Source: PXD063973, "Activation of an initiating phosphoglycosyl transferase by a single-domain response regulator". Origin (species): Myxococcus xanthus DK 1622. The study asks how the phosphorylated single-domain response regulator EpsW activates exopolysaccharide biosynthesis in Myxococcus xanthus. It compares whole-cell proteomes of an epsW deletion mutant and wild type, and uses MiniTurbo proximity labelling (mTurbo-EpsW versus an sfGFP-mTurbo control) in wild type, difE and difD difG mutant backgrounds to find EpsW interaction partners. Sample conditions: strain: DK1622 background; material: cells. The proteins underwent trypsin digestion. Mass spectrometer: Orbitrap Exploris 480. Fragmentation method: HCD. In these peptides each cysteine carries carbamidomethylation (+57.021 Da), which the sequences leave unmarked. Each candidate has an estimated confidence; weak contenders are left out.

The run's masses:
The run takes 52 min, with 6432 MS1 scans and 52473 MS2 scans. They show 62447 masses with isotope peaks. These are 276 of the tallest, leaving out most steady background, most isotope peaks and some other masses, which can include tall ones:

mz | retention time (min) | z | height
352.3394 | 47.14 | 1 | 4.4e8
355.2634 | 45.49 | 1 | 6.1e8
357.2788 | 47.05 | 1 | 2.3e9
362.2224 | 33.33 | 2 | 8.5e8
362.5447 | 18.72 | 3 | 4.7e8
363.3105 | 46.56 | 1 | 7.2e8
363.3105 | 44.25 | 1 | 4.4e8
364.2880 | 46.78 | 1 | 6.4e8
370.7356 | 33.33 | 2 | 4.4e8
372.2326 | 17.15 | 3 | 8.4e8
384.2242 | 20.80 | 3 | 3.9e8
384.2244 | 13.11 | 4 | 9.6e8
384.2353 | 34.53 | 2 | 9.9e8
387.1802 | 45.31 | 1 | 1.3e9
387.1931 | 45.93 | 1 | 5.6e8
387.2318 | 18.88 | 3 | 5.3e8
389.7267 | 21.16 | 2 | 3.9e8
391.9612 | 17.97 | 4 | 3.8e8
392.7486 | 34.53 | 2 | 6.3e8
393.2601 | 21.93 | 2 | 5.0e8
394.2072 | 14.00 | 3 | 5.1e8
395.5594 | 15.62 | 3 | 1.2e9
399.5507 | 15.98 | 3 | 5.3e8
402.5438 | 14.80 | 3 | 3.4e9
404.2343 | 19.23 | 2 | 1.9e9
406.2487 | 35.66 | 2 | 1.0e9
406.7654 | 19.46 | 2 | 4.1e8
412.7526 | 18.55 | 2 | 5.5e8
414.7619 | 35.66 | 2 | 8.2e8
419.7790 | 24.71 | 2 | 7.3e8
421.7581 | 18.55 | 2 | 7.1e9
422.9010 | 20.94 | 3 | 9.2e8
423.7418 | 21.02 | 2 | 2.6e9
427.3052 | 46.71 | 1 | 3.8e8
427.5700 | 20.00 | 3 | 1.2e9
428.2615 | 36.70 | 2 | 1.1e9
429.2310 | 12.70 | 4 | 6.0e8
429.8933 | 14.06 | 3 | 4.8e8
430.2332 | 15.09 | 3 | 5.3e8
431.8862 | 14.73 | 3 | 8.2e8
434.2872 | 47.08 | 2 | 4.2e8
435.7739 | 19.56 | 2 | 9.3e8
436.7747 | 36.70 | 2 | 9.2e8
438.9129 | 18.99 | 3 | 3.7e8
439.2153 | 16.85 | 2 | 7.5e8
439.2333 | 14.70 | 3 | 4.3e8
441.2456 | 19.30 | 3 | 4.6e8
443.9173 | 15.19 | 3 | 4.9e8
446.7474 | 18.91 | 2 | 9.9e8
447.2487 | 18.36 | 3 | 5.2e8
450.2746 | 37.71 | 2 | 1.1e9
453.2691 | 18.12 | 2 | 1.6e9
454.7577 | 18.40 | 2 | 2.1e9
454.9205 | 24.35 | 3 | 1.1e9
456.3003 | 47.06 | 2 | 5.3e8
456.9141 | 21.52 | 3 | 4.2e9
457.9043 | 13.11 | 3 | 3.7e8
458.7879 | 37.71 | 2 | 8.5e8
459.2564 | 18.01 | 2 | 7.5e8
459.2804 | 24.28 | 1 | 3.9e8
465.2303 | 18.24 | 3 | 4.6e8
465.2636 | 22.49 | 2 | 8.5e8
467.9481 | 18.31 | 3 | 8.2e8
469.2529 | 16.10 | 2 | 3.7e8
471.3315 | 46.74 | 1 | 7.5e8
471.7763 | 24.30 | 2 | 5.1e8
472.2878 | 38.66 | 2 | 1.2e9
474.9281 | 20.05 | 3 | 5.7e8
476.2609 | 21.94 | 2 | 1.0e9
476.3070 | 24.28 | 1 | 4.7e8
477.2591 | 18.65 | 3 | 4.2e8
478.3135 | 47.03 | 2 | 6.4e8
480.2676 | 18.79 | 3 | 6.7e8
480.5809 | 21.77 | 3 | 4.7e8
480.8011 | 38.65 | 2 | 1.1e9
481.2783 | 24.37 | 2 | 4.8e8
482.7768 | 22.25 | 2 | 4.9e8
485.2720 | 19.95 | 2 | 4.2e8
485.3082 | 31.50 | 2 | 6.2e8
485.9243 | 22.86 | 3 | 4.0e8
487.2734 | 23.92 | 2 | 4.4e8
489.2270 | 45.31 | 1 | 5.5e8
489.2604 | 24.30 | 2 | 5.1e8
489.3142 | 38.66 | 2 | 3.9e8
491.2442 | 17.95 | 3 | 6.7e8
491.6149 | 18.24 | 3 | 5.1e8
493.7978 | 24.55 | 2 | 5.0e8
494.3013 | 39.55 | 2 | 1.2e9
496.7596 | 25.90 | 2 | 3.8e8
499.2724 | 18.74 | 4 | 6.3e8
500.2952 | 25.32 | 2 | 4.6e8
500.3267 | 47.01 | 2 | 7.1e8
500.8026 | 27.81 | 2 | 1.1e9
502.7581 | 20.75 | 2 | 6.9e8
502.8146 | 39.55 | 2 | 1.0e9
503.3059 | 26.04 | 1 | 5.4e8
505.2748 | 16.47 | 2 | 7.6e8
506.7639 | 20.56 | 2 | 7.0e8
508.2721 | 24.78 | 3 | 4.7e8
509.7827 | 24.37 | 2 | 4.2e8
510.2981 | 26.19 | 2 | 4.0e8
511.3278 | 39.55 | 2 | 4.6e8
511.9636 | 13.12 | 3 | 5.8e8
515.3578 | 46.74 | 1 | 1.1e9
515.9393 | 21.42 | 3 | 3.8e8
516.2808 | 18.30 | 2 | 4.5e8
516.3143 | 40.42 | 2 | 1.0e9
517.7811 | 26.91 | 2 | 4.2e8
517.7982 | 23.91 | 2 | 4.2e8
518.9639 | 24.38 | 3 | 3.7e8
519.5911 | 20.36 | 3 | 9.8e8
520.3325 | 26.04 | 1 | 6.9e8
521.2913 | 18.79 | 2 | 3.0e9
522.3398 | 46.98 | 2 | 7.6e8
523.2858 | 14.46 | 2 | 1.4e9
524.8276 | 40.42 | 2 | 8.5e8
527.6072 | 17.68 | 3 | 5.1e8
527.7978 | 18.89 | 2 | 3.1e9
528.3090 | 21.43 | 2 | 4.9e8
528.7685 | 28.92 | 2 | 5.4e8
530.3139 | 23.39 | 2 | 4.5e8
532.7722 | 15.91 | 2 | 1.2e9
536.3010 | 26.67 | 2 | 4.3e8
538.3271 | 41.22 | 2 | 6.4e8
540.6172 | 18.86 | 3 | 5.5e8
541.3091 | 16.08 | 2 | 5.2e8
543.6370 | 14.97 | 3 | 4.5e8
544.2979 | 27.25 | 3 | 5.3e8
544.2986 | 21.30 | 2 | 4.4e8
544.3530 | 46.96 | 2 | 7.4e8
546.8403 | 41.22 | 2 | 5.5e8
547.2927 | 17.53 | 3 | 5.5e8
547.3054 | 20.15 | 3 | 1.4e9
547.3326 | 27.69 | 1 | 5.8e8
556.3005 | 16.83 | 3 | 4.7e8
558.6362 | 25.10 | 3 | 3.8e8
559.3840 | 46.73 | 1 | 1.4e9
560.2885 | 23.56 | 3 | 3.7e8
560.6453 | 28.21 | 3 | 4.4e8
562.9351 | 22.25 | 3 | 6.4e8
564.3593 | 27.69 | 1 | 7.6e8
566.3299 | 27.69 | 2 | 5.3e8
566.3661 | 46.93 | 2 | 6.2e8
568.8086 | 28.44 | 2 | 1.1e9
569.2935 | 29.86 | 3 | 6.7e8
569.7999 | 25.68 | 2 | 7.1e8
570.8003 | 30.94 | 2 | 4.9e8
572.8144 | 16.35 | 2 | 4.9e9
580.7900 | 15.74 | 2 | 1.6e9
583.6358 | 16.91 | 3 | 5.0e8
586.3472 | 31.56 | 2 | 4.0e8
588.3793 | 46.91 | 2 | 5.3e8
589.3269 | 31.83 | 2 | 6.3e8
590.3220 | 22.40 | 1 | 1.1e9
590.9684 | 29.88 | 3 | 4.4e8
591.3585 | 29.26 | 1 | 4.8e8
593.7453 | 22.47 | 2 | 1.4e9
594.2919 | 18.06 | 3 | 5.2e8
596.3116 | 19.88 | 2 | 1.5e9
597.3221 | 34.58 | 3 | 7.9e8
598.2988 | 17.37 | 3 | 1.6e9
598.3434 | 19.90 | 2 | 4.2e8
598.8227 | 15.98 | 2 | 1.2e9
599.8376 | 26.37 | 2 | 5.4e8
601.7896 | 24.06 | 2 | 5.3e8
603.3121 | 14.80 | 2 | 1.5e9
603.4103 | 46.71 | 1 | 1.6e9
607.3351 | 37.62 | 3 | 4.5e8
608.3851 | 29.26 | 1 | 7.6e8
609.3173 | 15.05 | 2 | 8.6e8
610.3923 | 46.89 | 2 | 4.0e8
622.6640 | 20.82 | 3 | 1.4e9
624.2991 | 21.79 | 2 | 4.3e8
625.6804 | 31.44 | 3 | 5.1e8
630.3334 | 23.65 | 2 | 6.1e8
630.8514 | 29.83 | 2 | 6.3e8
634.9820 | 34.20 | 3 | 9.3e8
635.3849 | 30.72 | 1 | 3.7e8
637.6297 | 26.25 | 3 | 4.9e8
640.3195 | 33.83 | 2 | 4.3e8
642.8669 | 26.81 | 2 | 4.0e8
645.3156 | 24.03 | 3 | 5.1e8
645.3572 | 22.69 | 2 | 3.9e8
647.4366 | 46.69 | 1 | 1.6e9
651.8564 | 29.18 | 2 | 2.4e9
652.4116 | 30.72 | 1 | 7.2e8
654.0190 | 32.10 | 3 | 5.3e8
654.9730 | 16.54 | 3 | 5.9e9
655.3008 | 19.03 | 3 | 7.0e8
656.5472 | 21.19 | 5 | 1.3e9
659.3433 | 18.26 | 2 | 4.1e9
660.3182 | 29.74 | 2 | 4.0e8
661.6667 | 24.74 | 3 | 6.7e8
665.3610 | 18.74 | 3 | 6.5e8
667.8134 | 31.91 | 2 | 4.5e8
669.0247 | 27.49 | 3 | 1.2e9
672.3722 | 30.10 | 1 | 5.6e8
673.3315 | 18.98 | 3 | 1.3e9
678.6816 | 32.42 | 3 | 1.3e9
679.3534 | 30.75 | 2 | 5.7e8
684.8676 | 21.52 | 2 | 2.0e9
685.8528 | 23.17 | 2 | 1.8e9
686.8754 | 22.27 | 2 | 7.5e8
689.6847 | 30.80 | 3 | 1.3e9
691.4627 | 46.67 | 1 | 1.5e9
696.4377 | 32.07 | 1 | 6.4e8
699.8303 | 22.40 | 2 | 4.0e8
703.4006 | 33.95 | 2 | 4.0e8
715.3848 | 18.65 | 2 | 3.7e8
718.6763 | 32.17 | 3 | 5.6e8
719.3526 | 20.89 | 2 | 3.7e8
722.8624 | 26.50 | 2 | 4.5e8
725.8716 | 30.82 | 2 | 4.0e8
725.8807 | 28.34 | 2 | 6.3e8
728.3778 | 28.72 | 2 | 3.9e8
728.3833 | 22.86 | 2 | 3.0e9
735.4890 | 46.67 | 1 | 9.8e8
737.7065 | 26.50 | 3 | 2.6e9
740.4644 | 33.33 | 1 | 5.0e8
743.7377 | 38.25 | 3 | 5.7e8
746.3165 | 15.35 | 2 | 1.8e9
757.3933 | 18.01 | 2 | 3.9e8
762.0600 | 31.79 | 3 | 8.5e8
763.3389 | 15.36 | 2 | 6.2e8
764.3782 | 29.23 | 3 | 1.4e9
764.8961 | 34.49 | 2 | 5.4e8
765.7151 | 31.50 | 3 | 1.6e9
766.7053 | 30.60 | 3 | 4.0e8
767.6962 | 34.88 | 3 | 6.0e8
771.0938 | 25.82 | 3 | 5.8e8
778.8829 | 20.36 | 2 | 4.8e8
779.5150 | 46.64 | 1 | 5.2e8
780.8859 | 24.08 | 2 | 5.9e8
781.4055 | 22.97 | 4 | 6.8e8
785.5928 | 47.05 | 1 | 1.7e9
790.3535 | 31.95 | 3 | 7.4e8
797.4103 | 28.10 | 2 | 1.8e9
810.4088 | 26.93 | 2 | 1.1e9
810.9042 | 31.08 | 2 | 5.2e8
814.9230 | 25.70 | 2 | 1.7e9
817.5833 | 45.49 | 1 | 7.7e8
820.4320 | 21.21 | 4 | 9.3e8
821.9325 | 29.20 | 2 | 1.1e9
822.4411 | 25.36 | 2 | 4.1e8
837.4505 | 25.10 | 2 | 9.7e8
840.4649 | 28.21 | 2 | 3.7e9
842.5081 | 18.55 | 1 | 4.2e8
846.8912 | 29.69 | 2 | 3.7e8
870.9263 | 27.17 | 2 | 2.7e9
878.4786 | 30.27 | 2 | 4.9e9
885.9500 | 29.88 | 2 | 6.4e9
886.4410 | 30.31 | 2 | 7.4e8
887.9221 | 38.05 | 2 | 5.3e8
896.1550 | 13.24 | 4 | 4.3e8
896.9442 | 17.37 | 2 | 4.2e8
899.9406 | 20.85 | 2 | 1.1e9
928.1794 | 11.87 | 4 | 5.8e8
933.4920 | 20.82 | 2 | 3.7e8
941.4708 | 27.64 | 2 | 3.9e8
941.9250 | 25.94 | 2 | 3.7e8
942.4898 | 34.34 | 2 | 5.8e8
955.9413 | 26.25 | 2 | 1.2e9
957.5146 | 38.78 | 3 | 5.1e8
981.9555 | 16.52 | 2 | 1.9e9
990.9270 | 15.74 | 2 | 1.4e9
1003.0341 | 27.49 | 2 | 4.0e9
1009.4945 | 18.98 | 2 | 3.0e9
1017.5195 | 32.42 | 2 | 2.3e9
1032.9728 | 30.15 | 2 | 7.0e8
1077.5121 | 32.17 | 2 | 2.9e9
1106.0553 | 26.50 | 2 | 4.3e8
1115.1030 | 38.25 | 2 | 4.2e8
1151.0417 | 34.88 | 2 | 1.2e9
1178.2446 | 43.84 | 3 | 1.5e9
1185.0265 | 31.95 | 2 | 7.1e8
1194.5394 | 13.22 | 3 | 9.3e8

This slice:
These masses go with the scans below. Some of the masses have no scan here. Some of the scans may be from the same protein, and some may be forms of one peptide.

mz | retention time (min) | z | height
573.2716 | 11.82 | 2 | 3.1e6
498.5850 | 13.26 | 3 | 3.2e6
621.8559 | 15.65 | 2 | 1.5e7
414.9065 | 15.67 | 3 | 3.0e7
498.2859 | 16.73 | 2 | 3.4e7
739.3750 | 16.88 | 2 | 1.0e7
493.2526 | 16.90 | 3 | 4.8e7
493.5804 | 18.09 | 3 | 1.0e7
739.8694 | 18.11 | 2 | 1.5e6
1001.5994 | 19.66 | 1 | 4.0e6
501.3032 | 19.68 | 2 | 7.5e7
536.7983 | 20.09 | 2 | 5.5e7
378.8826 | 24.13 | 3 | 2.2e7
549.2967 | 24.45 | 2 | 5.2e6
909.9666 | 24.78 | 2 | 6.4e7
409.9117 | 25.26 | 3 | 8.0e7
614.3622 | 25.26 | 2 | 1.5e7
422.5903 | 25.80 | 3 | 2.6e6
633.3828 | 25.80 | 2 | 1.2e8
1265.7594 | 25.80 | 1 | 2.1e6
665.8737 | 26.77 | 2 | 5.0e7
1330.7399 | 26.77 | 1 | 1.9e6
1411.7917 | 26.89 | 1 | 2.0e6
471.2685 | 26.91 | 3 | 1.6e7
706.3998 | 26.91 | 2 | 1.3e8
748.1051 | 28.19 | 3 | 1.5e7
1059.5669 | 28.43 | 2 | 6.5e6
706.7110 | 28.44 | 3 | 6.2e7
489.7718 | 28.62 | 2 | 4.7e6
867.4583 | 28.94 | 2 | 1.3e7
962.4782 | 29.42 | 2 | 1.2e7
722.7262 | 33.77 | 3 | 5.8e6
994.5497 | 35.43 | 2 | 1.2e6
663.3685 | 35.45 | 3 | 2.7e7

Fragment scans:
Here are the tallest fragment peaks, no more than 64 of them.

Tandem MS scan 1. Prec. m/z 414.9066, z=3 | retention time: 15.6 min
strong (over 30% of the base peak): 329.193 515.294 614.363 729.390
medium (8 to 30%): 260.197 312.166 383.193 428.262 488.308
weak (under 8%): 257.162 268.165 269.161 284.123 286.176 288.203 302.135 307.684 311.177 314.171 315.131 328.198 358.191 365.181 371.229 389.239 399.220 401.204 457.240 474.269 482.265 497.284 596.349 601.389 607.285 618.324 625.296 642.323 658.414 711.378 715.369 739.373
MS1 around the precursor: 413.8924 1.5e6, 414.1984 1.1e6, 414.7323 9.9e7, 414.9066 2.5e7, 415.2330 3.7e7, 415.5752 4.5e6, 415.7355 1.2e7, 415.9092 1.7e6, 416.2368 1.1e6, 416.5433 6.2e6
Candidates, best first: {"KQAEQGIVELK": "highly likely, 90%"}
Protein: Cell division protein FtsZ (ftsZ, Q1D0T7)
Identified fragments:
| m/z | ion |
|---|---|
| 257.162 | b2 |
| 260.197 | y2 |
| 328.198 | b3 |
| 371.229 | y3-H2O |
| 389.239 | y3 |
| 457.240 | b4 |
| 488.308 | y4 |
| 601.389 | y5 |
| 625.296 | b6-NH3 |
| 642.323 | b6 |
| 658.414 | y6 |
Further peaks fit a co-eluting peptide: VDVSVPGR [z=2] - b3 314.171, y3 329.193, b4 401.204, y4 428.262, y5 515.294, y6 614.363, y7 729.390

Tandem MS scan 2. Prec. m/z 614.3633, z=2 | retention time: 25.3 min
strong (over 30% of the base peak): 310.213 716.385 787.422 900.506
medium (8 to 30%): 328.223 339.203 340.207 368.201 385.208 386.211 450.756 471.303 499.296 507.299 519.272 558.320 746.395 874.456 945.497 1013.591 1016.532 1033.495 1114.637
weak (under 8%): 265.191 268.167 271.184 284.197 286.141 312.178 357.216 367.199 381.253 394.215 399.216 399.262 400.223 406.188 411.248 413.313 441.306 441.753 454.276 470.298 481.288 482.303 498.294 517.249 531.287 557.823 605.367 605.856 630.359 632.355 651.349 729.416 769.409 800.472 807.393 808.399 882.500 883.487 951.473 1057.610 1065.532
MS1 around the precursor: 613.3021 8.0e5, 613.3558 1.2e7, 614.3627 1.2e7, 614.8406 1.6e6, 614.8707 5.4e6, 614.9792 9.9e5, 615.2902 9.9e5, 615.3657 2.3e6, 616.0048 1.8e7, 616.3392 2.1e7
Candidates, best first: {"ITIIATGFVHR": "almost certain, 99%"}
Protein: Cell division protein FtsZ (ftsZ, Q1D0T7)
Identified fragments:
| m/z | ion |
|---|---|
| 310.213 | b3-H2O |
| 312.178 | y2 |
| 328.223 | b3 |
| 385.208 | y7-H2O(2+) |
| 394.215 | y7(2+) |
| 399.262 | internal-TIIA |
| 411.248 | y3 |
| 413.313 | a4 |
| 441.306 | b4 |
| 441.753 | y8-H2O(2+) |
| 450.756 | y8(2+) |
| 498.294 | y9-H2O(2+) |
| 507.299 | y9(2+) |
| 557.823 | y10(2+) |
| 558.320 | y4 |
| 605.856 | precursor-NH3(2+) |
| 716.385 | y6 |
| 769.409 | y7-H2O |
| 787.422 | y7 |
| 882.500 | y8-H2O |
| 883.487 | y8-NH3 |
| 900.506 | y8 |
| 1013.591 | y9 |
| 1114.637 | y10 |

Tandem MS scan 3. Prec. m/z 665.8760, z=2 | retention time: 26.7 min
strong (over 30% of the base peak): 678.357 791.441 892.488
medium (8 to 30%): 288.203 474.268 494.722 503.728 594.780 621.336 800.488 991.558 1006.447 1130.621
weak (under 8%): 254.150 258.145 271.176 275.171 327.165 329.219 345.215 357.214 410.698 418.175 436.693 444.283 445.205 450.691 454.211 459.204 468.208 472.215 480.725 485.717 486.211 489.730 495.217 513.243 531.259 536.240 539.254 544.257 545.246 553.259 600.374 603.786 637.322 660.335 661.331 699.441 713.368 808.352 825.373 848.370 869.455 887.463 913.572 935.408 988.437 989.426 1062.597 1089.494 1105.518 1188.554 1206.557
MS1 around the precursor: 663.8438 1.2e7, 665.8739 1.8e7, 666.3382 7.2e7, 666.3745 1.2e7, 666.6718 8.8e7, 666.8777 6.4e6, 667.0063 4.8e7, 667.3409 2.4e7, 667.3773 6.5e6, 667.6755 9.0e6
Candidates, best first: {"SLGCLTVGVVTKP": "highly likely, 90%"}
Protein: Cell division protein FtsZ (ftsZ, Q1D0T7)
Identified fragments:
| m/z | ion |
|---|---|
| 258.145 | b3 |
| 345.215 | y3 |
| 418.175 | b4 |
| 444.283 | y4 |
| 513.243 | b5-H2O |
| 531.259 | b5 |
| 600.374 | y6 |
| 699.441 | y7 |
| 713.368 | b7-H2O |
| 800.488 | y8 |
| 869.455 | b9-H2O |
| 887.463 | b9 |
| 913.572 | y9 |
| 1130.621 | y11 |

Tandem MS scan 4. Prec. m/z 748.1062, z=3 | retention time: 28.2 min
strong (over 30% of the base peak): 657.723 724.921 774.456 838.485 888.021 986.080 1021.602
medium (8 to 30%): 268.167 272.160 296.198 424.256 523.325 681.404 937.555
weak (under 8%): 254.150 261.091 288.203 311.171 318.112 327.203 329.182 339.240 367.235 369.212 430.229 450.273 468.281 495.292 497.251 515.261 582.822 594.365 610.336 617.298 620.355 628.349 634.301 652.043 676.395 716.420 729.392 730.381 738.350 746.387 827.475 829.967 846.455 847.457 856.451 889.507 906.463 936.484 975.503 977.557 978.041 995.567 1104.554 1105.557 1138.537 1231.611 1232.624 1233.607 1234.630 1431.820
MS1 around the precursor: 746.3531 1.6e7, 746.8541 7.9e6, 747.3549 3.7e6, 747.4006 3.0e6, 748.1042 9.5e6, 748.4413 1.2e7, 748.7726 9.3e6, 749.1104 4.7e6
Candidates, best first: {"TVAPVVQVPLSRPAPSVLANAR": "highly likely, 90%"}
Protein: Cell division protein FtsZ (ftsZ, Q1D0T7)
Identified fragments:
| m/z | ion |
|---|---|
| 254.150 | b3-H2O |
| 268.167 | internal-VAP |
| 272.160 | b3 |
| 296.198 | internal-PVV |
| 327.203 | internal-VVQ |
| 367.235 | internal-VAPV |
| 369.212 | b4 |
| 424.256 | internal-PVVQ |
| 450.273 | b5-H2O |
| 468.281 | b5 |
| 523.325 | internal-PVVQV |
| 657.723 | y19(3+) |
| 676.395 | y13(2+) |
| 681.404 | y20(3+) |
| 724.921 | y14(2+) |
| 774.456 | y15(2+) |
| 827.475 | y8 |
| 829.967 | y16-NH3(2+) |
| 838.485 | y16(2+) |
| 888.021 | y17(2+) |
| 937.555 | y18(2+) |
| 977.557 | y10-H2O |
| 986.080 | y19(2+) |
| 995.567 | y10 |
| 1021.602 | y20(2+) |
| 1431.820 | y14-NH3 |

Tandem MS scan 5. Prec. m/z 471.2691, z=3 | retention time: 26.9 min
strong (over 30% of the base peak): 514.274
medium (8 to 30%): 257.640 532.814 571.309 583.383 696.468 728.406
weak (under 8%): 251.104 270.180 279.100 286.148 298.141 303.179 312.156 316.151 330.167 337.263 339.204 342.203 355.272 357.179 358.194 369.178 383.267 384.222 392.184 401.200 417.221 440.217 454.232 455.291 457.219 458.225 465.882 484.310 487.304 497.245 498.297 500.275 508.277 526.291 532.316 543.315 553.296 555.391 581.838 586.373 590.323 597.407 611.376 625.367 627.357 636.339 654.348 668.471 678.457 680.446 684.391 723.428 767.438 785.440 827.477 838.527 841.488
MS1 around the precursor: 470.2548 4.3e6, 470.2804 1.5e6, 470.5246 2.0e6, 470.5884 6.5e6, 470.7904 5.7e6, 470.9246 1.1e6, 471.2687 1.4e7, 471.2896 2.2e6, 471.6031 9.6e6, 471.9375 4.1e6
Candidates, best first: {"AAVDTLITIPNQR": "almost certain, 99%"}
Protein: Cell division protein FtsZ (ftsZ, Q1D0T7)
Identified fragments:
| m/z | ion |
|---|---|
| 257.640 | y4(2+) |
| 286.148 | y2-NH3 |
| 298.141 | internal-VDT-H2O |
| 303.179 | y2 |
| 312.156 | internal-DTL-H2O |
| 316.151 | internal-VDT |
| 330.167 | internal-DTL |
| 357.179 | b4 |
| 417.221 | y3 |
| 440.217 | b5-H2O |
| 458.225 | b5 |
| 497.245 | y4-NH3 |
| 514.274 | y4 |
| 543.315 | a6 |
| 553.296 | b6-H2O |
| 571.309 | b6 |
| 627.357 | y5 |
| 684.391 | b7 |
| 728.406 | y6 |
| 785.440 | b8 |
| 841.488 | y7 |

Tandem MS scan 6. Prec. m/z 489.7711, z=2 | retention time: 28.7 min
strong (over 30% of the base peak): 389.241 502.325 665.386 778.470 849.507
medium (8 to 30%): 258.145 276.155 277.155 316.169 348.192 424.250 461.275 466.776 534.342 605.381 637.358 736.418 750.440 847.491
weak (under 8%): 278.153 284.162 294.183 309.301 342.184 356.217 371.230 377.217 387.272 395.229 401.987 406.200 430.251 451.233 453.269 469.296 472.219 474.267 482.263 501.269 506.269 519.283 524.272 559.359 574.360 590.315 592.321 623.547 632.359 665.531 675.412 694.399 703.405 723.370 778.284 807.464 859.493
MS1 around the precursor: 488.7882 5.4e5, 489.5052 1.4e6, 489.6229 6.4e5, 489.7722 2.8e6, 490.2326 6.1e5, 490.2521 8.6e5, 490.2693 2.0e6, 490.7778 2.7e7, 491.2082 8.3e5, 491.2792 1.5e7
Candidates, best first: {"MPLLETFK": "almost certain, 99%"}
Protein: Cell division protein FtsZ (ftsZ, Q1D0T7)
Identified fragments:
| m/z | ion |
|---|---|
| 277.155 | y2-NH3 |
| 294.183 | y2 |
| 342.184 | b3 |
| 377.217 | y3-H2O |
| 395.229 | y3 |
| 424.250 | y7(2+) |
| 524.272 | y4 |
| 637.358 | y5 |
| 750.440 | y6 |
| 847.491 | y7 |

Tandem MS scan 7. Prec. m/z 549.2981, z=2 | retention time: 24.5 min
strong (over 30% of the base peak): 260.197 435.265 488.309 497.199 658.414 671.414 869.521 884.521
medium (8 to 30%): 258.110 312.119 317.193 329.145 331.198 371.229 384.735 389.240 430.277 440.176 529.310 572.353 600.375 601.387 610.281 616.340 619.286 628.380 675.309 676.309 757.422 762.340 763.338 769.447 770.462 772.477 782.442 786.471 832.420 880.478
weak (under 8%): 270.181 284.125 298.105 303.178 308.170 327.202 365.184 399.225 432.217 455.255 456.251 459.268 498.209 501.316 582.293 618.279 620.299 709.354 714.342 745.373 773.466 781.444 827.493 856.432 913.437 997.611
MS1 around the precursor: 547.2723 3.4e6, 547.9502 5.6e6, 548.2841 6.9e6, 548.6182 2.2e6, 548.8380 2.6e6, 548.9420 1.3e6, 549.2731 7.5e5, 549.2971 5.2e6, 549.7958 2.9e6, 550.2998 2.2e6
Compared with scan 1, the neutral mass is about 145.12 Da lighter. Shared peaks include that scan's y2, y3, y4, y5 and y6. Moved by the same mass: that scan's b4 to 312.119 (b3 here), b6 to 497.199 (b5 here).
Candidates, best first: {"[-17.0265]-QAEQGIVELK": "almost certain, 99%"}
Protein: Cell division protein FtsZ (ftsZ, Q1D0T7)
Identified fragments:
| m/z | ion |
|---|---|
| 260.197 | y2 |
| 270.181 | internal-GIV |
| 284.125 | a3 |
| 312.119 | b3 |
| 329.145 | internal-AEQ |
| 371.229 | y3-H2O |
| 384.735 | y7-H2O(2+) |
| 389.240 | y3 |
| 399.225 | internal-GIVE |
| 440.176 | b4 |
| 488.309 | y4 |
| 497.199 | b5 |
| 601.387 | y5 |
| 610.281 | b6 |
| 658.414 | y6 |
| 709.354 | b7 |
| 769.447 | y7-NH3 |
| 786.471 | y7 |
Further peaks fit a co-eluting peptide: GIHFLGVGVSGGEEGAR [z=3] - y3 303.178, b3 308.170, y4 432.217, y7 675.309, y8 762.340

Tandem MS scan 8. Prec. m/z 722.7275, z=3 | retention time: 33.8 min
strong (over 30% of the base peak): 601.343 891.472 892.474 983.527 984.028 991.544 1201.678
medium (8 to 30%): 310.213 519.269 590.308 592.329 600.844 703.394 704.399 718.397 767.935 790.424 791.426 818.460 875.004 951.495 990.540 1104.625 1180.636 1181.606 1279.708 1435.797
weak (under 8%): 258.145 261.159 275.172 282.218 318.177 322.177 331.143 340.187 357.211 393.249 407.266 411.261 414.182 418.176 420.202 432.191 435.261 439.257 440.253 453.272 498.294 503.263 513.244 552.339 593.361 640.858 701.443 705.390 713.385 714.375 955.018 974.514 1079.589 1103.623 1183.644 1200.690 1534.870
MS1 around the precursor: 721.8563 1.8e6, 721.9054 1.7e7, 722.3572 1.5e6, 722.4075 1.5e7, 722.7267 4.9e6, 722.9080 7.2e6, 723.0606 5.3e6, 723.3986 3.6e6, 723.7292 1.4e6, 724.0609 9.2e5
Compared with scan 3, this peptide measures about 835.42 Da heavier. Shared peaks include scan 3's b3 and b4. Shifted by that mass: that scan's y3 to 1180.636 (y10 here), y4 to 1279.708 (y11 here), y6 to 1435.797 (y13 here), y7 to 1534.870 (y14 here).
Candidates, best first: {"SLGCLTVGVVTKPFLFEGNK": "almost certain, 99%"}
Protein: Cell division protein FtsZ (ftsZ, Q1D0T7)
Identified fragments:
| m/z | ion |
|---|---|
| 258.145 | b3 |
| 261.159 | y2 |
| 318.177 | y3 |
| 331.143 | internal-LGC |
| 357.211 | internal-TVGV |
| 418.176 | b4 |
| 432.191 | internal-GCLT |
| 513.244 | b5-H2O |
| 718.397 | y13(2+) |
| 767.935 | y14(2+) |
| 818.460 | y15(2+) |
| 875.004 | y16(2+) |
| 951.495 | y8 |
| 955.018 | y17(2+) |
| 974.514 | y18-H2O(2+) |
| 983.527 | y18(2+) |
| 984.028 | y18(2+) M+1 |
| 1079.589 | y9 |
| 1180.636 | y10 |
| 1279.708 | y11 |
| 1435.797 | y13 |
| 1534.870 | y14 |
Further peaks fit a co-eluting peptide: EIPLVTSIAVMNR [z=2] - b3 340.187, y3 420.202, b4 453.272, y4 519.269, b5 552.339, y5 590.308, y6 703.394, y7 790.424, y8 891.472, y9 990.540, y10 1103.623

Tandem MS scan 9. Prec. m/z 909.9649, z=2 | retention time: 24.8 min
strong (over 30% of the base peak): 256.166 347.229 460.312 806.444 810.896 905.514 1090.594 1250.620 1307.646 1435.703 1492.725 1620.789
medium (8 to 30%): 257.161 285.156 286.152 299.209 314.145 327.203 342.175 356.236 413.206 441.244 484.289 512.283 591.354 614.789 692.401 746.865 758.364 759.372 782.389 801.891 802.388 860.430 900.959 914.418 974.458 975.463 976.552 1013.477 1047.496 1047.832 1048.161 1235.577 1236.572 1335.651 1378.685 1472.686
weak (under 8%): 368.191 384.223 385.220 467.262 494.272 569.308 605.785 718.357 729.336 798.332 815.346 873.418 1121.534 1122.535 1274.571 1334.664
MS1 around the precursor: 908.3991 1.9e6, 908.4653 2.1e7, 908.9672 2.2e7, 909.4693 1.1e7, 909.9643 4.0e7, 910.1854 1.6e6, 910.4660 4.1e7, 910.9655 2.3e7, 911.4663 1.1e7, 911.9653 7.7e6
Candidates, best first: {"VVGAGGAGCNAVNTMILSK": "almost certain, 99%"}
Protein: Cell division protein FtsZ (ftsZ, Q1D0T7)
Identified fragments:
| m/z | ion |
|---|---|
| 256.166 | b3 |
| 285.156 | internal-NAV |
| 299.209 | a4 |
| 327.203 | b4 |
| 347.229 | y3 |
| 384.223 | b5 |
| 441.244 | b6 |
| 460.312 | y4 |
| 484.289 | a7 |
| 494.272 | b7-H2O |
| 512.283 | b7 |
| 569.308 | b8 |
| 591.354 | y5 |
| 692.401 | y6 |
| 718.357 | y14(2+) |
| 729.336 | b9 |
| 746.865 | y15(2+) |
| 782.389 | y16(2+) |
| 801.891 | y17-H2O(2+) |
| 802.388 | y17-NH3(2+) |
| 806.444 | y7 |
| 810.896 | y17(2+) |
| 860.430 | y18(2+) |
| 900.959 | precursor-H2O(2+) |
| 905.514 | y8 |
| 914.418 | b11 |
| 976.552 | y9 |
| 1013.477 | b12 |
| 1090.594 | y10 |
| 1250.620 | y11 |
| 1307.646 | y12 |
| 1378.685 | y13 |
| 1435.703 | y14 |
| 1492.725 | y15 |
| 1620.789 | y17 |

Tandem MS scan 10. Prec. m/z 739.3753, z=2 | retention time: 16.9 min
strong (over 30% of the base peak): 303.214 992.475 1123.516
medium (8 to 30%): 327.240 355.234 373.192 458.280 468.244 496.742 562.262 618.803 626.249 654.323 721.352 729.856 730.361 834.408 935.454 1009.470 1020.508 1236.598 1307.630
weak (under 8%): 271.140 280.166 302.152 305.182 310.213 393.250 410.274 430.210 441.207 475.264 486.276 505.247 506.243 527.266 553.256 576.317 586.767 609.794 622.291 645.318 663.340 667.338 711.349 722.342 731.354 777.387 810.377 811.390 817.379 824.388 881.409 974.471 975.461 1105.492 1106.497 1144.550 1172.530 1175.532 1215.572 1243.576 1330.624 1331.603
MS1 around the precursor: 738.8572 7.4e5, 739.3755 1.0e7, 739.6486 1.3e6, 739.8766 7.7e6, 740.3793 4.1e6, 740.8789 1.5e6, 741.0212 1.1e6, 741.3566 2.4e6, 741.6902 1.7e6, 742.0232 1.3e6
Candidates, best first: {"GIALMGTGNSTGDKR": "almost certain, 99%"}
Protein: Cell division protein FtsZ (ftsZ, Q1D0T7)
Identified fragments:
| m/z | ion |
|---|---|
| 302.152 | internal-LMG |
| 303.214 | y2 |
| 327.240 | a4 |
| 355.234 | b4 |
| 373.192 | internal-ALMG |
| 458.280 | a5 |
| 475.264 | y4 |
| 486.276 | b5 |
| 496.742 | y10(2+) |
| 553.256 | y11-H2O(2+) |
| 562.262 | y11(2+) |
| 609.794 | y12-H2O(2+) |
| 618.803 | y12(2+) |
| 645.318 | y13-H2O(2+) |
| 654.323 | y13(2+) |
| 663.340 | y6 |
| 777.387 | y7 |
| 817.379 | y8-NH3 |
| 834.408 | y8 |
| 935.454 | y9 |
| 974.471 | y10-H2O |
| 992.475 | y10 |
| 1106.497 | y11-NH3 |
| 1123.516 | y11 |
| 1175.532 | b13 |
| 1236.598 | y12 |
| 1307.630 | y13 |

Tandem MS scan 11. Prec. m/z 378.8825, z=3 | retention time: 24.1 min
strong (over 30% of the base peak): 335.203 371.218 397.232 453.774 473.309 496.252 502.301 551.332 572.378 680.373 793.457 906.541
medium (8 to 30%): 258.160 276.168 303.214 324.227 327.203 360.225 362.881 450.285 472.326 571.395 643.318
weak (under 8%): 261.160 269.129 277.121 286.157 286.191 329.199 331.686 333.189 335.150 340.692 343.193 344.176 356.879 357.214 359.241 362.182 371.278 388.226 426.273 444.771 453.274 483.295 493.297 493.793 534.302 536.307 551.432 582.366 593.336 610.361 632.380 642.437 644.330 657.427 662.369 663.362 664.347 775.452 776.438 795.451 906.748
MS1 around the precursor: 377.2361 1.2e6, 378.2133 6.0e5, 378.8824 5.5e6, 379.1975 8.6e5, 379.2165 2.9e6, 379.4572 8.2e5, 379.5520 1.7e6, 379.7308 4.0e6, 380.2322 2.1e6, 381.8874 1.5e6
Against scan 6, this peptide measures about 156.10 Da heavier. Moved by the same mass: that scan's y2 to 450.285 (y3 here), y3 to 551.332 (y4 here), y4 to 680.373 (y5 here), y5 to 793.457 (y6 here), y6 to 906.541 (y7 here).
Candidates, best first: {"MPLLETFKR": "almost certain, 99%"}
Protein: Cell division protein FtsZ (ftsZ, Q1D0T7)
Identified fragments:
| m/z | ion |
|---|---|
| 276.168 | y4(2+) |
| 286.191 | y2-NH3 |
| 303.214 | y2 |
| 324.227 | internal-PLL |
| 331.686 | y5-H2O(2+) |
| 335.203 | y8(3+) |
| 340.692 | y5(2+) |
| 388.226 | y6-H2O(2+) |
| 397.232 | y6(2+) |
| 444.771 | y7-H2O(2+) |
| 450.285 | y3 |
| 453.274 | internal-PLLE |
| 453.774 | y7(2+) |
| 493.297 | y8-H2O(2+) |
| 493.793 | y8-NH3(2+) |
| 502.301 | y8(2+) |
| 534.302 | y4-NH3 |
| 551.332 | y4 |
| 662.369 | y5-H2O |
| 680.373 | y5 |
| 775.452 | y6-H2O |
| 776.438 | y6-NH3 |
| 793.457 | y6 |
| 906.541 | y7 |

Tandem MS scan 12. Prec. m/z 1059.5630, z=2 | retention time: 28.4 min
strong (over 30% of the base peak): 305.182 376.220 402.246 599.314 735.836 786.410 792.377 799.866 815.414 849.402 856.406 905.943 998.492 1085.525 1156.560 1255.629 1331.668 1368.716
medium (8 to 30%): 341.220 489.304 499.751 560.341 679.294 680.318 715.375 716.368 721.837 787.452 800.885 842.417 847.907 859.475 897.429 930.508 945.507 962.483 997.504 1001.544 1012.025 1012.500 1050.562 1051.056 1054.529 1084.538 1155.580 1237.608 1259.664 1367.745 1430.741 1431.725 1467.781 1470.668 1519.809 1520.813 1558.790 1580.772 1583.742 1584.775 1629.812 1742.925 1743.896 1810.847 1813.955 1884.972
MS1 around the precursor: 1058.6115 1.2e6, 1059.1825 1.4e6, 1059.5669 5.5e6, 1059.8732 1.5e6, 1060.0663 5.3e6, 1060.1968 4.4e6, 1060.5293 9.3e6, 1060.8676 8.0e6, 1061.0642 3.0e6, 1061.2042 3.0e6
Candidates, best first: {"LDRVDFIAANTDVQALAASK": "almost certain, 99%"}
Protein: Cell division protein FtsZ (ftsZ, Q1D0T7)
Identified fragments:
| m/z | ion |
|---|---|
| 305.182 | y3 |
| 376.220 | y4 |
| 489.304 | y5 |
| 560.341 | y6 |
| 599.314 | b5 |
| 815.414 | b15(2+) |
| 859.475 | b7 |
| 930.508 | b8 |
| 945.507 | y18(2+) |
| 1001.544 | b9 |
| 1050.562 | precursor-H2O(2+) |
| 1051.056 | precursor-NH3(2+) |
| 1259.664 | y13 |
| 1331.668 | b12 |
| 1430.741 | b13 |
| 1519.809 | y15 |
| 1520.813 | y15 M+1 |
| 1558.790 | b14 |
| 1629.812 | b15 |
| 1742.925 | b16 |
| 1813.955 | b17 |
| 1884.972 | b18 |

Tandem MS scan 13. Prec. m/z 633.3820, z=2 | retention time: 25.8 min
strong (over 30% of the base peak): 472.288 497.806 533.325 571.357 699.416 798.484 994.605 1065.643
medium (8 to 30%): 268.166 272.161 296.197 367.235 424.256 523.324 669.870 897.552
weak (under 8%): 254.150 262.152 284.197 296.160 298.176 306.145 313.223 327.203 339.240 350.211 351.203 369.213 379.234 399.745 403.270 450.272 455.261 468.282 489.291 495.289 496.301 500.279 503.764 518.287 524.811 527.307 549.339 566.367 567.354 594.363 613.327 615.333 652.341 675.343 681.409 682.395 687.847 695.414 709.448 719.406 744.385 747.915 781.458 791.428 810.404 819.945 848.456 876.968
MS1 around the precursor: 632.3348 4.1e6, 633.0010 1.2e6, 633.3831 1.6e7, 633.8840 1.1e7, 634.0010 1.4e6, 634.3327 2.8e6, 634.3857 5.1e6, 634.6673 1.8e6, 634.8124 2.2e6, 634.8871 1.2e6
Compared with scan 4, this peptide measures about 976.55 Da lighter. Shared peaks include scan 4's b3, b4 and b5. Moved by the same mass, divided by the ion's charge: that scan's y16(2+) to 350.211 (y6(2+) here), y17(2+) to 399.745 (y7(2+) here), y19(2+) to 497.806 (y9(2+) here), y20(2+) to 533.325 (y10(2+) here).
Candidates, best first: {"TVAPVVQVPLSR": "almost certain, 99%"}
Protein: Cell division protein FtsZ (ftsZ, Q1D0T7)
Identified fragments:
| m/z | ion |
|---|---|
| 254.150 | b3-H2O |
| 262.152 | y2 |
| 268.166 | internal-VAP |
| 272.161 | b3 |
| 296.197 | internal-PVV |
| 298.176 | internal-PLS |
| 327.203 | internal-VVQ |
| 350.211 | y6(2+) |
| 351.203 | b4-H2O |
| 367.235 | internal-VAPV |
| 369.213 | b4 |
| 399.745 | y7(2+) |
| 424.256 | internal-PVVQ |
| 450.272 | b5-H2O |
| 455.261 | y4-NH3 |
| 468.282 | b5 |
| 472.288 | y4 |
| 489.291 | y9-NH3(2+) |
| 497.806 | y9(2+) |
| 523.324 | internal-PVVQV |
| 524.811 | y10-NH3(2+) |
| 533.325 | y10(2+) |
| 549.339 | b6-H2O |
| 567.354 | b6 |
| 571.357 | y5 |
| 681.409 | y6-H2O |
| 682.395 | y6-NH3 |
| 695.414 | b7 |
| 699.416 | y6 |
| 781.458 | y7-NH3 |
| 798.484 | y7 |
| 897.552 | y8 |
| 994.605 | y9 |
| 1065.643 | y10 |

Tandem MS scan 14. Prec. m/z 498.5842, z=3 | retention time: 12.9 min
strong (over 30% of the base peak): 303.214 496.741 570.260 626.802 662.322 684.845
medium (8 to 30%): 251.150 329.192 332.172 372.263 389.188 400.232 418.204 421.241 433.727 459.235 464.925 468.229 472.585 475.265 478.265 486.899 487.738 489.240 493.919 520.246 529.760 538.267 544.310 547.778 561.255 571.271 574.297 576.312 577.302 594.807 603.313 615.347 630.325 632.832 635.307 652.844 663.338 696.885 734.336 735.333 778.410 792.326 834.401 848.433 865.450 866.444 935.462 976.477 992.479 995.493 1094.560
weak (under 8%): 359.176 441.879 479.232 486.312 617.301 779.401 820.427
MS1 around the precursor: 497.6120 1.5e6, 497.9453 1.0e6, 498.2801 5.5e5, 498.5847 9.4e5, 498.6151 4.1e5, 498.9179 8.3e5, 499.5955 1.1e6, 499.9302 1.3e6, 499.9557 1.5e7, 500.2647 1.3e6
Relative to scan 10, the neutral mass is about 15.99 Da heavier. The peaks in common include that scan's y2, y4, y6, y8, y9, y10 and y10(2+). Shifted by that mass, divided by the ion's charge: that scan's y11(2+) to 570.260, y12(2+) to 626.802, y13(2+) to 662.322.
Candidates, best first: {"GIALM[+15.9949]GTGNSTGDKR": "almost certain, 99%"}
Protein: Cell division protein FtsZ (ftsZ, Q1D0T7)
Identified fragments:
| m/z | ion |
|---|---|
| 303.214 | y2 |
| 332.172 | y6(2+) |
| 389.188 | internal-ALM[+15.9949]G |
| 400.232 | y3-H2O |
| 418.204 | y12(3+) |
| 468.229 | y9(2+) |
| 475.265 | y4 |
| 487.738 | y10-H2O(2+) |
| 496.741 | y10(2+) |
| 561.255 | y11-H2O(2+) |
| 570.260 | y11(2+) |
| 576.312 | y5 |
| 594.807 | y12-CH4SO(2+) |
| 626.802 | y12(2+) |
| 630.325 | y13-CH4SO(2+) |
| 662.322 | y13(2+) |
| 663.338 | y6 |
| 834.401 | y8 |
| 935.462 | y9 |
| 992.479 | y10 |

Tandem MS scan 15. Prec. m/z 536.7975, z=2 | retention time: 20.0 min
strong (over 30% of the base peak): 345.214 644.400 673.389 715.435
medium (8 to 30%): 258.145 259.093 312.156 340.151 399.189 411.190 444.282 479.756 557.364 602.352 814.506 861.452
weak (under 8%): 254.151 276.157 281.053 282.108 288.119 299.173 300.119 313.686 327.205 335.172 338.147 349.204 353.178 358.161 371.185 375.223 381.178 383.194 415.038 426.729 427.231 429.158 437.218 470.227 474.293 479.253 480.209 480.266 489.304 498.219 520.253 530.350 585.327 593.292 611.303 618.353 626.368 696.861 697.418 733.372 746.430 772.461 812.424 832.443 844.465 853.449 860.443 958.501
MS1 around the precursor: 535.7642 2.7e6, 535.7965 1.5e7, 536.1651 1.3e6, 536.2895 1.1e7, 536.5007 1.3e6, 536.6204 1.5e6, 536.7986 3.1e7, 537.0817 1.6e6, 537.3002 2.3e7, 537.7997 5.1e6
Candidates, best first: {"EEVASLVPTK": "almost certain, 99%"}
Protein: Cell division protein FtsZ (ftsZ, Q1D0T7)
Identified fragments:
| m/z | ion |
|---|---|
| 258.145 | internal-VAS |
| 259.093 | b2 |
| 327.205 | y3-H2O |
| 340.151 | b3-H2O |
| 345.214 | y3 |
| 358.161 | b3 |
| 411.190 | b4-H2O |
| 444.282 | y4 |
| 498.219 | b5-H2O |
| 557.364 | y5 |
| 611.303 | b6-H2O |
| 644.400 | y6 |
| 715.435 | y7 |
| 814.506 | y8 |

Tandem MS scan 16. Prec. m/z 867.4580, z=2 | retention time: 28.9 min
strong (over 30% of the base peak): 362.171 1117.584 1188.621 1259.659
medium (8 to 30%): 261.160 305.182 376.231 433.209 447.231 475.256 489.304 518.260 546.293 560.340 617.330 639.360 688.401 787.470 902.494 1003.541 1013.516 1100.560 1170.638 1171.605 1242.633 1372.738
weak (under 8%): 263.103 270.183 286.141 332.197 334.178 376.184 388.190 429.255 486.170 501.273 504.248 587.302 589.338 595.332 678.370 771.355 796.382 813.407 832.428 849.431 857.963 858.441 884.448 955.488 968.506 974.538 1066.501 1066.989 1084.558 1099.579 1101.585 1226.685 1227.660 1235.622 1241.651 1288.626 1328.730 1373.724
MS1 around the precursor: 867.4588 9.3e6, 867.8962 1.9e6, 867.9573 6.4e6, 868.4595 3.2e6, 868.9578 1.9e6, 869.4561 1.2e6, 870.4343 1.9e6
Compared with scan 12, this peptide measures about 384.21 Da lighter. Recurring here: that scan's y3, y5, y6 and y13. Moved by the same mass: that scan's b7 to 475.256 (b4 here), b8 to 546.293 (b5 here), b9 to 617.330 (b6 here).
Candidates, best first: {"VDFIAANTDVQALAASK": "almost certain, 99%"}
Protein: Cell division protein FtsZ (ftsZ, Q1D0T7)
Identified fragments:
| m/z | ion |
|---|---|
| 261.160 | internal-FI |
| 263.103 | internal-DF |
| 305.182 | y3 |
| 332.197 | internal-FIA |
| 334.178 | a3 |
| 362.171 | b3 |
| 376.184 | internal-DFI |
| 475.256 | b4 |
| 489.304 | y5 |
| 546.293 | b5 |
| 560.340 | y6 |
| 589.338 | a6 |
| 617.330 | b6 |
| 688.401 | y7 |
| 787.470 | y8 |
| 832.428 | b8 |
| 902.494 | y9 |
| 1003.541 | y10 |
| 1099.579 | y11-H2O |
| 1100.560 | y11-NH3 |
| 1117.584 | y11 |
| 1171.605 | y12-NH3 |
| 1188.621 | y12 |
| 1241.651 | y13-H2O |
| 1242.633 | y13-NH3 |
| 1259.659 | y13 |
| 1372.738 | y14 |

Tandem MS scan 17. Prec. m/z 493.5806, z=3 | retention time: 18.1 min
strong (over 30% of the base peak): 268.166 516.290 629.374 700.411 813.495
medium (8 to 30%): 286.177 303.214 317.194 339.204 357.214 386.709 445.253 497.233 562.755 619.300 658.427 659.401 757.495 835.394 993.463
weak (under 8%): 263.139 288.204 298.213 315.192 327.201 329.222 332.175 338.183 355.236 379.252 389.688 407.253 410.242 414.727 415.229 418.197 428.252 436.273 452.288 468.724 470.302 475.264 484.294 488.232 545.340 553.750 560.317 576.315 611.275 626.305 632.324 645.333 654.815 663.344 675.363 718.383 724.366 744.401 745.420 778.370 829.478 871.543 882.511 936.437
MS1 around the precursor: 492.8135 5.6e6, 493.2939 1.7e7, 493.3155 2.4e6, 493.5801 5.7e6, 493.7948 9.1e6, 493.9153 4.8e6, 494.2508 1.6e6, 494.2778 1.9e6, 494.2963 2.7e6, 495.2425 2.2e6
Compared with scan 10, the neutral mass is about 0.98 Da heavier. Shared peaks include that scan's b4, y2, y4 and y6. Moved by the same mass, divided by the ion's charge: that scan's y7 to 778.370, y8 to 835.394, y9 to 936.437, y10 to 993.463, y10(2+) to 497.233.
Candidates, best first: {"GIALMGTGN[+0.9840]STGDKR": "almost certain, 99%"}
Protein: Cell division protein FtsZ (ftsZ, Q1D0T7)
Identified fragments:
| m/z | ion |
|---|---|
| 303.214 | y2 |
| 332.175 | y6(2+) |
| 355.236 | b4 |
| 389.688 | y7(2+) |
| 418.197 | y8(2+) |
| 468.724 | y9(2+) |
| 475.264 | y4 |
| 488.232 | y10-H2O(2+) |
| 497.233 | y10(2+) |
| 553.750 | y11-H2O(2+) |
| 562.755 | y11(2+) |
| 576.315 | y5 |
| 619.300 | y12(2+) |
| 645.333 | y6-H2O |
| 654.815 | y13(2+) |
| 663.344 | y6 |
| 778.370 | y7 |
| 835.394 | y8 |
| 936.437 | y9 |
| 993.463 | y10 |

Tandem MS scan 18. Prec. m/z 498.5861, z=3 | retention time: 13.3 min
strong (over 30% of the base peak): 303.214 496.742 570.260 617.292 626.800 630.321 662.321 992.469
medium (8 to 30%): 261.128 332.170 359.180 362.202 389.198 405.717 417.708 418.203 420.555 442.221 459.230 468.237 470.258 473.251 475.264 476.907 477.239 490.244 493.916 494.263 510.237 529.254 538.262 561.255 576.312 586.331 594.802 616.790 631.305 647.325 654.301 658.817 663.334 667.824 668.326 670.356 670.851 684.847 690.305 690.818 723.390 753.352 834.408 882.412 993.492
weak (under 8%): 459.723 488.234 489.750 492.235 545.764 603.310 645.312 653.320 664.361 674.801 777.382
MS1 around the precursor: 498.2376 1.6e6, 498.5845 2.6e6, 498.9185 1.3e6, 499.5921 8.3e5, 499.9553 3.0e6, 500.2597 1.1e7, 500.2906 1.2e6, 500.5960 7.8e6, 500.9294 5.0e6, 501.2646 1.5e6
The same precursor as scan 14 and at about the same time. Shared peaks include scan 14's y8, y9(2+), y10, y10(2+), y11(2+), y12(2+), y12(3+) and y13(2+).
Candidates, best first: {"GIALM[+15.9949]GTGNSTGDKR": "almost certain, 99%"}
Protein: Cell division protein FtsZ (ftsZ, Q1D0T7)
Identified fragments:
| m/z | ion |
|---|---|
| 261.128 | internal-LM[+15.9949] |
| 303.214 | y2 |
| 332.170 | y6(2+) |
| 389.198 | y7(2+) |
| 417.708 | y8(2+) |
| 418.203 | y12(3+) |
| 459.230 | y9-H2O(2+) |
| 459.723 | y9-NH3(2+) |
| 468.237 | y9(2+) |
| 475.264 | y4 |
| 488.234 | y10-NH3(2+) |
| 496.742 | y10(2+) |
| 538.262 | y11-CH4SO(2+) |
| 561.255 | y11-H2O(2+) |
| 570.260 | y11(2+) |
| 576.312 | y5 |
| 594.802 | y12-CH4SO(2+) |
| 626.800 | y12(2+) |
| 630.321 | y13-CH4SO(2+) |
| 653.320 | y13-H2O(2+) |
| 662.321 | y13(2+) |
| 663.334 | y6 |
| 777.382 | y7 |
| 834.408 | y8 |
| 992.469 | y10 |

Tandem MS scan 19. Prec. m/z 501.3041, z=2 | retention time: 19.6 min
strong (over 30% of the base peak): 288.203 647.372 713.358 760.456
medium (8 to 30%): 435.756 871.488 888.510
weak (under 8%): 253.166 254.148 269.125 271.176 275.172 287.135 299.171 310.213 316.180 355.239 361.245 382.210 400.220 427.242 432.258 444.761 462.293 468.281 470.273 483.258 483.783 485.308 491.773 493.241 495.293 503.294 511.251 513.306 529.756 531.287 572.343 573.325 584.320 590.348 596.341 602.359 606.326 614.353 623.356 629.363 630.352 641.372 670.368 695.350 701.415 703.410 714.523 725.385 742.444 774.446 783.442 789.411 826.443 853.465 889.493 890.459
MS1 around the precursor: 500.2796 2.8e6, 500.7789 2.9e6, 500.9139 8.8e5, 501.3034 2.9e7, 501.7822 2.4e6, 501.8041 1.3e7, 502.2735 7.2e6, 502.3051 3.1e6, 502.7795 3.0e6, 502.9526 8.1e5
Candidates, best first: {"LQLGQTLTK": "almost certain, 99%"}
Protein: Cell division protein FtsZ (ftsZ, Q1D0T7)
Identified fragments:
| m/z | ion |
|---|---|
| 269.125 | internal-GQT-H2O |
| 287.135 | internal-GQT |
| 299.171 | internal-QLG |
| 361.245 | y3 |
| 400.220 | internal-LGQT |
| 435.756 | y8-H2O(2+) |
| 444.761 | y8(2+) |
| 462.293 | y4 |
| 572.343 | y5-H2O |
| 573.325 | y5-NH3 |
| 590.348 | y5 |
| 623.356 | b6-H2O |
| 629.363 | y6-H2O |
| 630.352 | y6-NH3 |
| 647.372 | y6 |
| 742.444 | y7-H2O |
| 760.456 | y7 |
| 871.488 | y8-NH3 |
| 888.510 | y8 |

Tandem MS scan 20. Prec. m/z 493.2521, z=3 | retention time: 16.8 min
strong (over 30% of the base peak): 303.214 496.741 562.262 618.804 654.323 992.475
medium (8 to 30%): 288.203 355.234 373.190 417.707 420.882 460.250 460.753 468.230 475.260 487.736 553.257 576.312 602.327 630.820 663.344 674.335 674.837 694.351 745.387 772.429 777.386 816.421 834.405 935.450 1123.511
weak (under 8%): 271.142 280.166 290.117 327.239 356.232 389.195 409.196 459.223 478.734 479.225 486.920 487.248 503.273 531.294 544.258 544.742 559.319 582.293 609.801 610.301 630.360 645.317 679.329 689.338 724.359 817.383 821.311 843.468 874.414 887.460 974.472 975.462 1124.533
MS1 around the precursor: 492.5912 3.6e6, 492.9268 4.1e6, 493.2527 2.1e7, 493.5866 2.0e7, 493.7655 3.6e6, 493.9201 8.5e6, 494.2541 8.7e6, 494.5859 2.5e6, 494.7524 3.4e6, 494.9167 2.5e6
Same neutral mass as scan 10, in a different charge state and at about the same time. Shared peaks include that scan's y8, y9, y10, y10(2+), y11, y11(2+), y12(2+) and y13(2+).
Candidates, best first: {"GIALMGTGNSTGDKR": "almost certain, 99%"}
Protein: Cell division protein FtsZ (ftsZ, Q1D0T7)
Identified fragments:
| m/z | ion |
|---|---|
| 290.117 | internal-MGT |
| 303.214 | y2 |
| 327.239 | a4 |
| 355.234 | b4 |
| 373.190 | internal-ALMG |
| 389.195 | y7(2+) |
| 409.196 | y8-NH3(2+) |
| 417.707 | y8(2+) |
| 459.223 | y9-H2O(2+) |
| 468.230 | y9(2+) |
| 475.260 | y4 |
| 487.248 | precursor-H2O(3+) |
| 487.736 | y10-H2O(2+) |
| 496.741 | y10(2+) |
| 553.257 | y11-H2O(2+) |
| 562.262 | y11(2+) |
| 576.312 | y5 |
| 609.801 | y12-H2O(2+) |
| 610.301 | y12-H2O(2+) M+1 |
| 618.804 | y12(2+) |
| 645.317 | y13-H2O(2+) |
| 654.323 | y13(2+) |
| 663.344 | y6 |
| 777.386 | y7 |
| 817.383 | y8-NH3 |
| 834.405 | y8 |
| 935.450 | y9 |
| 974.472 | y10-H2O |
| 992.475 | y10 |
| 1123.511 | y11 |
Further peaks fit a co-eluting peptide: AAAGIAAGDLR [z=2] - b4 271.142, y2 288.203, y4 460.250, y6 602.327, y8 772.429, y9 843.468

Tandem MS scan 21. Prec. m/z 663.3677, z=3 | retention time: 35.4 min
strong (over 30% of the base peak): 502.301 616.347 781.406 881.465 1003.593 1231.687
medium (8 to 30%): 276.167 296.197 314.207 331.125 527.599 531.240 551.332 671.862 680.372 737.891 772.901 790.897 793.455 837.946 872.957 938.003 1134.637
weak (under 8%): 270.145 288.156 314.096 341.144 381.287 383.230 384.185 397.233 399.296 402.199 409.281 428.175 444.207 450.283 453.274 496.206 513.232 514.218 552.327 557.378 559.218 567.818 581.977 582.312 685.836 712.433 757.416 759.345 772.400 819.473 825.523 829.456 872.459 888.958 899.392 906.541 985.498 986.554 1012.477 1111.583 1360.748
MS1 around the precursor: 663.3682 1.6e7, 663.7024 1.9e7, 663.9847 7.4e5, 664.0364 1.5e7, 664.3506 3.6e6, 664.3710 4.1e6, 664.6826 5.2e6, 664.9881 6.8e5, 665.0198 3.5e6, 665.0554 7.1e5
Against scan 11, the neutral mass is about 853.46 Da heavier. Shared peaks include that scan's y3, y4, y4(2+), y5, y6, y6(2+), y7 and y8(2+).
Candidates, best first: {"LLSLSNEPMPLLETFKR": "almost certain, 99%"}
Protein: Cell division protein FtsZ (ftsZ, Q1D0T7)
Identified fragments:
| m/z | ion |
|---|---|
| 270.145 | internal-SLS-H2O |
| 276.167 | y4(2+) |
| 288.156 | internal-SLS |
| 296.197 | b3-H2O |
| 314.207 | b3 |
| 331.125 | internal-SNE |
| 341.144 | internal-NEP |
| 397.233 | y6(2+) |
| 402.199 | internal-SLSN |
| 409.281 | b4-H2O |
| 428.175 | internal-SNEP |
| 444.207 | internal-LSNE |
| 450.283 | y3 |
| 453.274 | internal-PLLE |
| 502.301 | y8(2+) |
| 551.332 | y4 |
| 567.818 | y9(2+) |
| 616.347 | y10(2+) |
| 671.862 | y11-H2O(2+) |
| 680.372 | y5 |
| 737.891 | y12(2+) |
| 757.416 | b7 |
| 772.400 | y13-H2O(2+) |
| 772.901 | y13-NH3(2+) |
| 781.406 | y13(2+) |
| 793.455 | y6 |
| 837.946 | y14(2+) |
| 872.459 | y15-H2O(2+) |
| 872.957 | y15-NH3(2+) |
| 881.465 | y15(2+) |
| 906.541 | y7 |
| 938.003 | y16(2+) |
| 985.498 | b9 |
| 1003.593 | y8 |
| 1134.637 | y9 |
| 1231.687 | y10 |

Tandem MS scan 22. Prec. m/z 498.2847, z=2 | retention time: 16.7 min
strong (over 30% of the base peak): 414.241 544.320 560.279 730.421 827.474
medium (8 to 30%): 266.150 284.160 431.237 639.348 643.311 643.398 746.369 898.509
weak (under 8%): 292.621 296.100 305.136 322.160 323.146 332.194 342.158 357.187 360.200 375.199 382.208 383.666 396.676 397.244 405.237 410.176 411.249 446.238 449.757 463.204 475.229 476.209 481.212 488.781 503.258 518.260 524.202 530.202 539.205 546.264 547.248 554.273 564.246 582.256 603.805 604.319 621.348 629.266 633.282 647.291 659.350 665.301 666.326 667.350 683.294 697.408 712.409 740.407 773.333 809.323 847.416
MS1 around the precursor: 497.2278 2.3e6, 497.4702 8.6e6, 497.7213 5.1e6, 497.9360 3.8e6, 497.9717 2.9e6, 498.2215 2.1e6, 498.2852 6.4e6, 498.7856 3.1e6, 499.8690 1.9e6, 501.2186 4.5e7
Candidates, best first: {"PAPSVLANAR": "almost certain, 99%"}
Protein: Cell division protein FtsZ (ftsZ, Q1D0T7)
Identified fragments:
| m/z | ion |
|---|---|
| 266.150 | b3 |
| 284.160 | internal-PSV |
| 360.200 | y3 |
| 397.244 | internal-PSVL |
| 405.237 | y8-H2O(2+) |
| 414.241 | y8(2+) |
| 431.237 | y4 |
| 449.757 | y9(2+) |
| 544.320 | y5 |
| 712.409 | y7-H2O |
| 730.421 | y7 |
| 827.474 | y8 |
| 898.509 | y9 |

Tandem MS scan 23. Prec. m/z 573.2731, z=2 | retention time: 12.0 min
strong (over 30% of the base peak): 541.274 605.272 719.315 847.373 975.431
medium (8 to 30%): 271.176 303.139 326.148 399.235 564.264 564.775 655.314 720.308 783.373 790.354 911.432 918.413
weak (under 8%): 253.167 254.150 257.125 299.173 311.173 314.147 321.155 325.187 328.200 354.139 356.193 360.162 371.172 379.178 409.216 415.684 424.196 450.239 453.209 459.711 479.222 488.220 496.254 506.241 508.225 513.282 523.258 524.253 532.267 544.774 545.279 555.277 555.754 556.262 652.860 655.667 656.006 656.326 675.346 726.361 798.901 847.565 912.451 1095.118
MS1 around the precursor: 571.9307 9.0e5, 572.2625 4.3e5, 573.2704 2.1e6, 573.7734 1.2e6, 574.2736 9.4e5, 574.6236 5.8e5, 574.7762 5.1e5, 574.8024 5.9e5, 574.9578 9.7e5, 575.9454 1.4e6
Candidates, best first: {"GLGAGANPEM[+15.9949]GR": "almost certain, 99%"}
Protein: Cell division protein FtsZ (ftsZ, Q1D0T7)
Identified fragments:
| m/z | ion |
|---|---|
| 257.125 | internal-GAGA |
| 271.176 | a4 |
| 299.173 | b4 |
| 314.147 | internal-AGAN |
| 328.200 | a5 |
| 356.193 | b5 |
| 360.162 | y6(2+) |
| 379.178 | y3 |
| 409.216 | b6-H2O |
| 424.196 | y8(2+) |
| 459.711 | y9(2+) |
| 488.220 | y10(2+) |
| 508.225 | y4 |
| 513.282 | a7 |
| 523.258 | b7-H2O |
| 524.253 | b7-NH3 |
| 541.274 | b7 |
| 564.264 | precursor-H2O(2+) |
| 605.272 | y5 |
| 655.314 | y6-CH4SO |
| 719.315 | y6 |
| 783.373 | y8-CH4SO |
| 790.354 | y7 |
| 847.373 | y8 |
| 911.432 | y10-CH4SO |
| 918.413 | y9 |
| 975.431 | y10 |

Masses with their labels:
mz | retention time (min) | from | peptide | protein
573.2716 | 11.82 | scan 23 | GLGAGANPEM[+15.9949]GR | ftsZ
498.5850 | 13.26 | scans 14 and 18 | GIALM[+15.9949]GTGNSTGDKR | ftsZ
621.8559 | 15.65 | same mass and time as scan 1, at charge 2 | KQAEQGIVELK | ftsZ
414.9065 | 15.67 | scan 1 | KQAEQGIVELK | ftsZ
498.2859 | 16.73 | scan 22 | PAPSVLANAR | ftsZ
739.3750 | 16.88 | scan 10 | GIALMGTGNSTGDKR | ftsZ
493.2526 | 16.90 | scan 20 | GIALMGTGNSTGDKR | ftsZ
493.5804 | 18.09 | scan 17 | GIALMGTGN[+0.9840]STGDKR | ftsZ
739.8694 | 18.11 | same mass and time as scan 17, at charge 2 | GIALMGTGN[+0.9840]STGDKR | ftsZ
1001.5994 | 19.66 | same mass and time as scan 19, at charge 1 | LQLGQTLTK | ftsZ
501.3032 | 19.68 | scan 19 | LQLGQTLTK | ftsZ
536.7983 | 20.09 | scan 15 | EEVASLVPTK | ftsZ
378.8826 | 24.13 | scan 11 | MPLLETFKR | ftsZ
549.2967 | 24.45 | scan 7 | [-17.0265]-QAEQGIVELK | ftsZ
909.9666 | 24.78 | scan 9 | VVGAGGAGCNAVNTMILSK | ftsZ
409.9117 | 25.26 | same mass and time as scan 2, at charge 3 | ITIIATGFVHR | ftsZ
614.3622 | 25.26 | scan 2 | ITIIATGFVHR | ftsZ
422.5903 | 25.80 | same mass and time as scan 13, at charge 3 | TVAPVVQVPLSR | ftsZ
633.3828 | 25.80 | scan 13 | TVAPVVQVPLSR | ftsZ
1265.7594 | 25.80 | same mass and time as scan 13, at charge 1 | TVAPVVQVPLSR | ftsZ
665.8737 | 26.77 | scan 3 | SLGCLTVGVVTKP | ftsZ
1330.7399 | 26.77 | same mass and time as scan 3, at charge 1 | SLGCLTVGVVTKP | ftsZ
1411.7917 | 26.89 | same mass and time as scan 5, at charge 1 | AAVDTLITIPNQR | ftsZ
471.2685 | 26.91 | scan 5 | AAVDTLITIPNQR | ftsZ
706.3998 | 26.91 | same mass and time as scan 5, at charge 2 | AAVDTLITIPNQR | ftsZ
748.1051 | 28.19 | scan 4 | TVAPVVQVPLSRPAPSVLANAR | ftsZ
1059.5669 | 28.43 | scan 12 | LDRVDFIAANTDVQALAASK | ftsZ
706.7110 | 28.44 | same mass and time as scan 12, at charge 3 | LDRVDFIAANTDVQALAASK | ftsZ
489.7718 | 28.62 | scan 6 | MPLLETFK | ftsZ
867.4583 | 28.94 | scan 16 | VDFIAANTDVQALAASK | ftsZ
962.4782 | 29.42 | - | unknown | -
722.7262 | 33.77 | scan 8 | SLGCLTVGVVTKPFLFEGNK | ftsZ
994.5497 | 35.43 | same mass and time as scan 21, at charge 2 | LLSLSNEPMPLLETFKR | ftsZ
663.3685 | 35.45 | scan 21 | LLSLSNEPMPLLETFKR | ftsZ

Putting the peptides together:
- Scans 1, 2, 3, 4, 5, 6, 7, 8, 9, 10, 11, 12, 13, 14, 15, 16, 17, 18, 19, 20, 21, 22 and 23: 19 peptides of Cell division protein FtsZ (ftsZ, Q1D0T7). These scans cover residues 15-53, 58-78, 122-141, 144-184, 221-235, 308-318 and 325-356 of its 405 residues.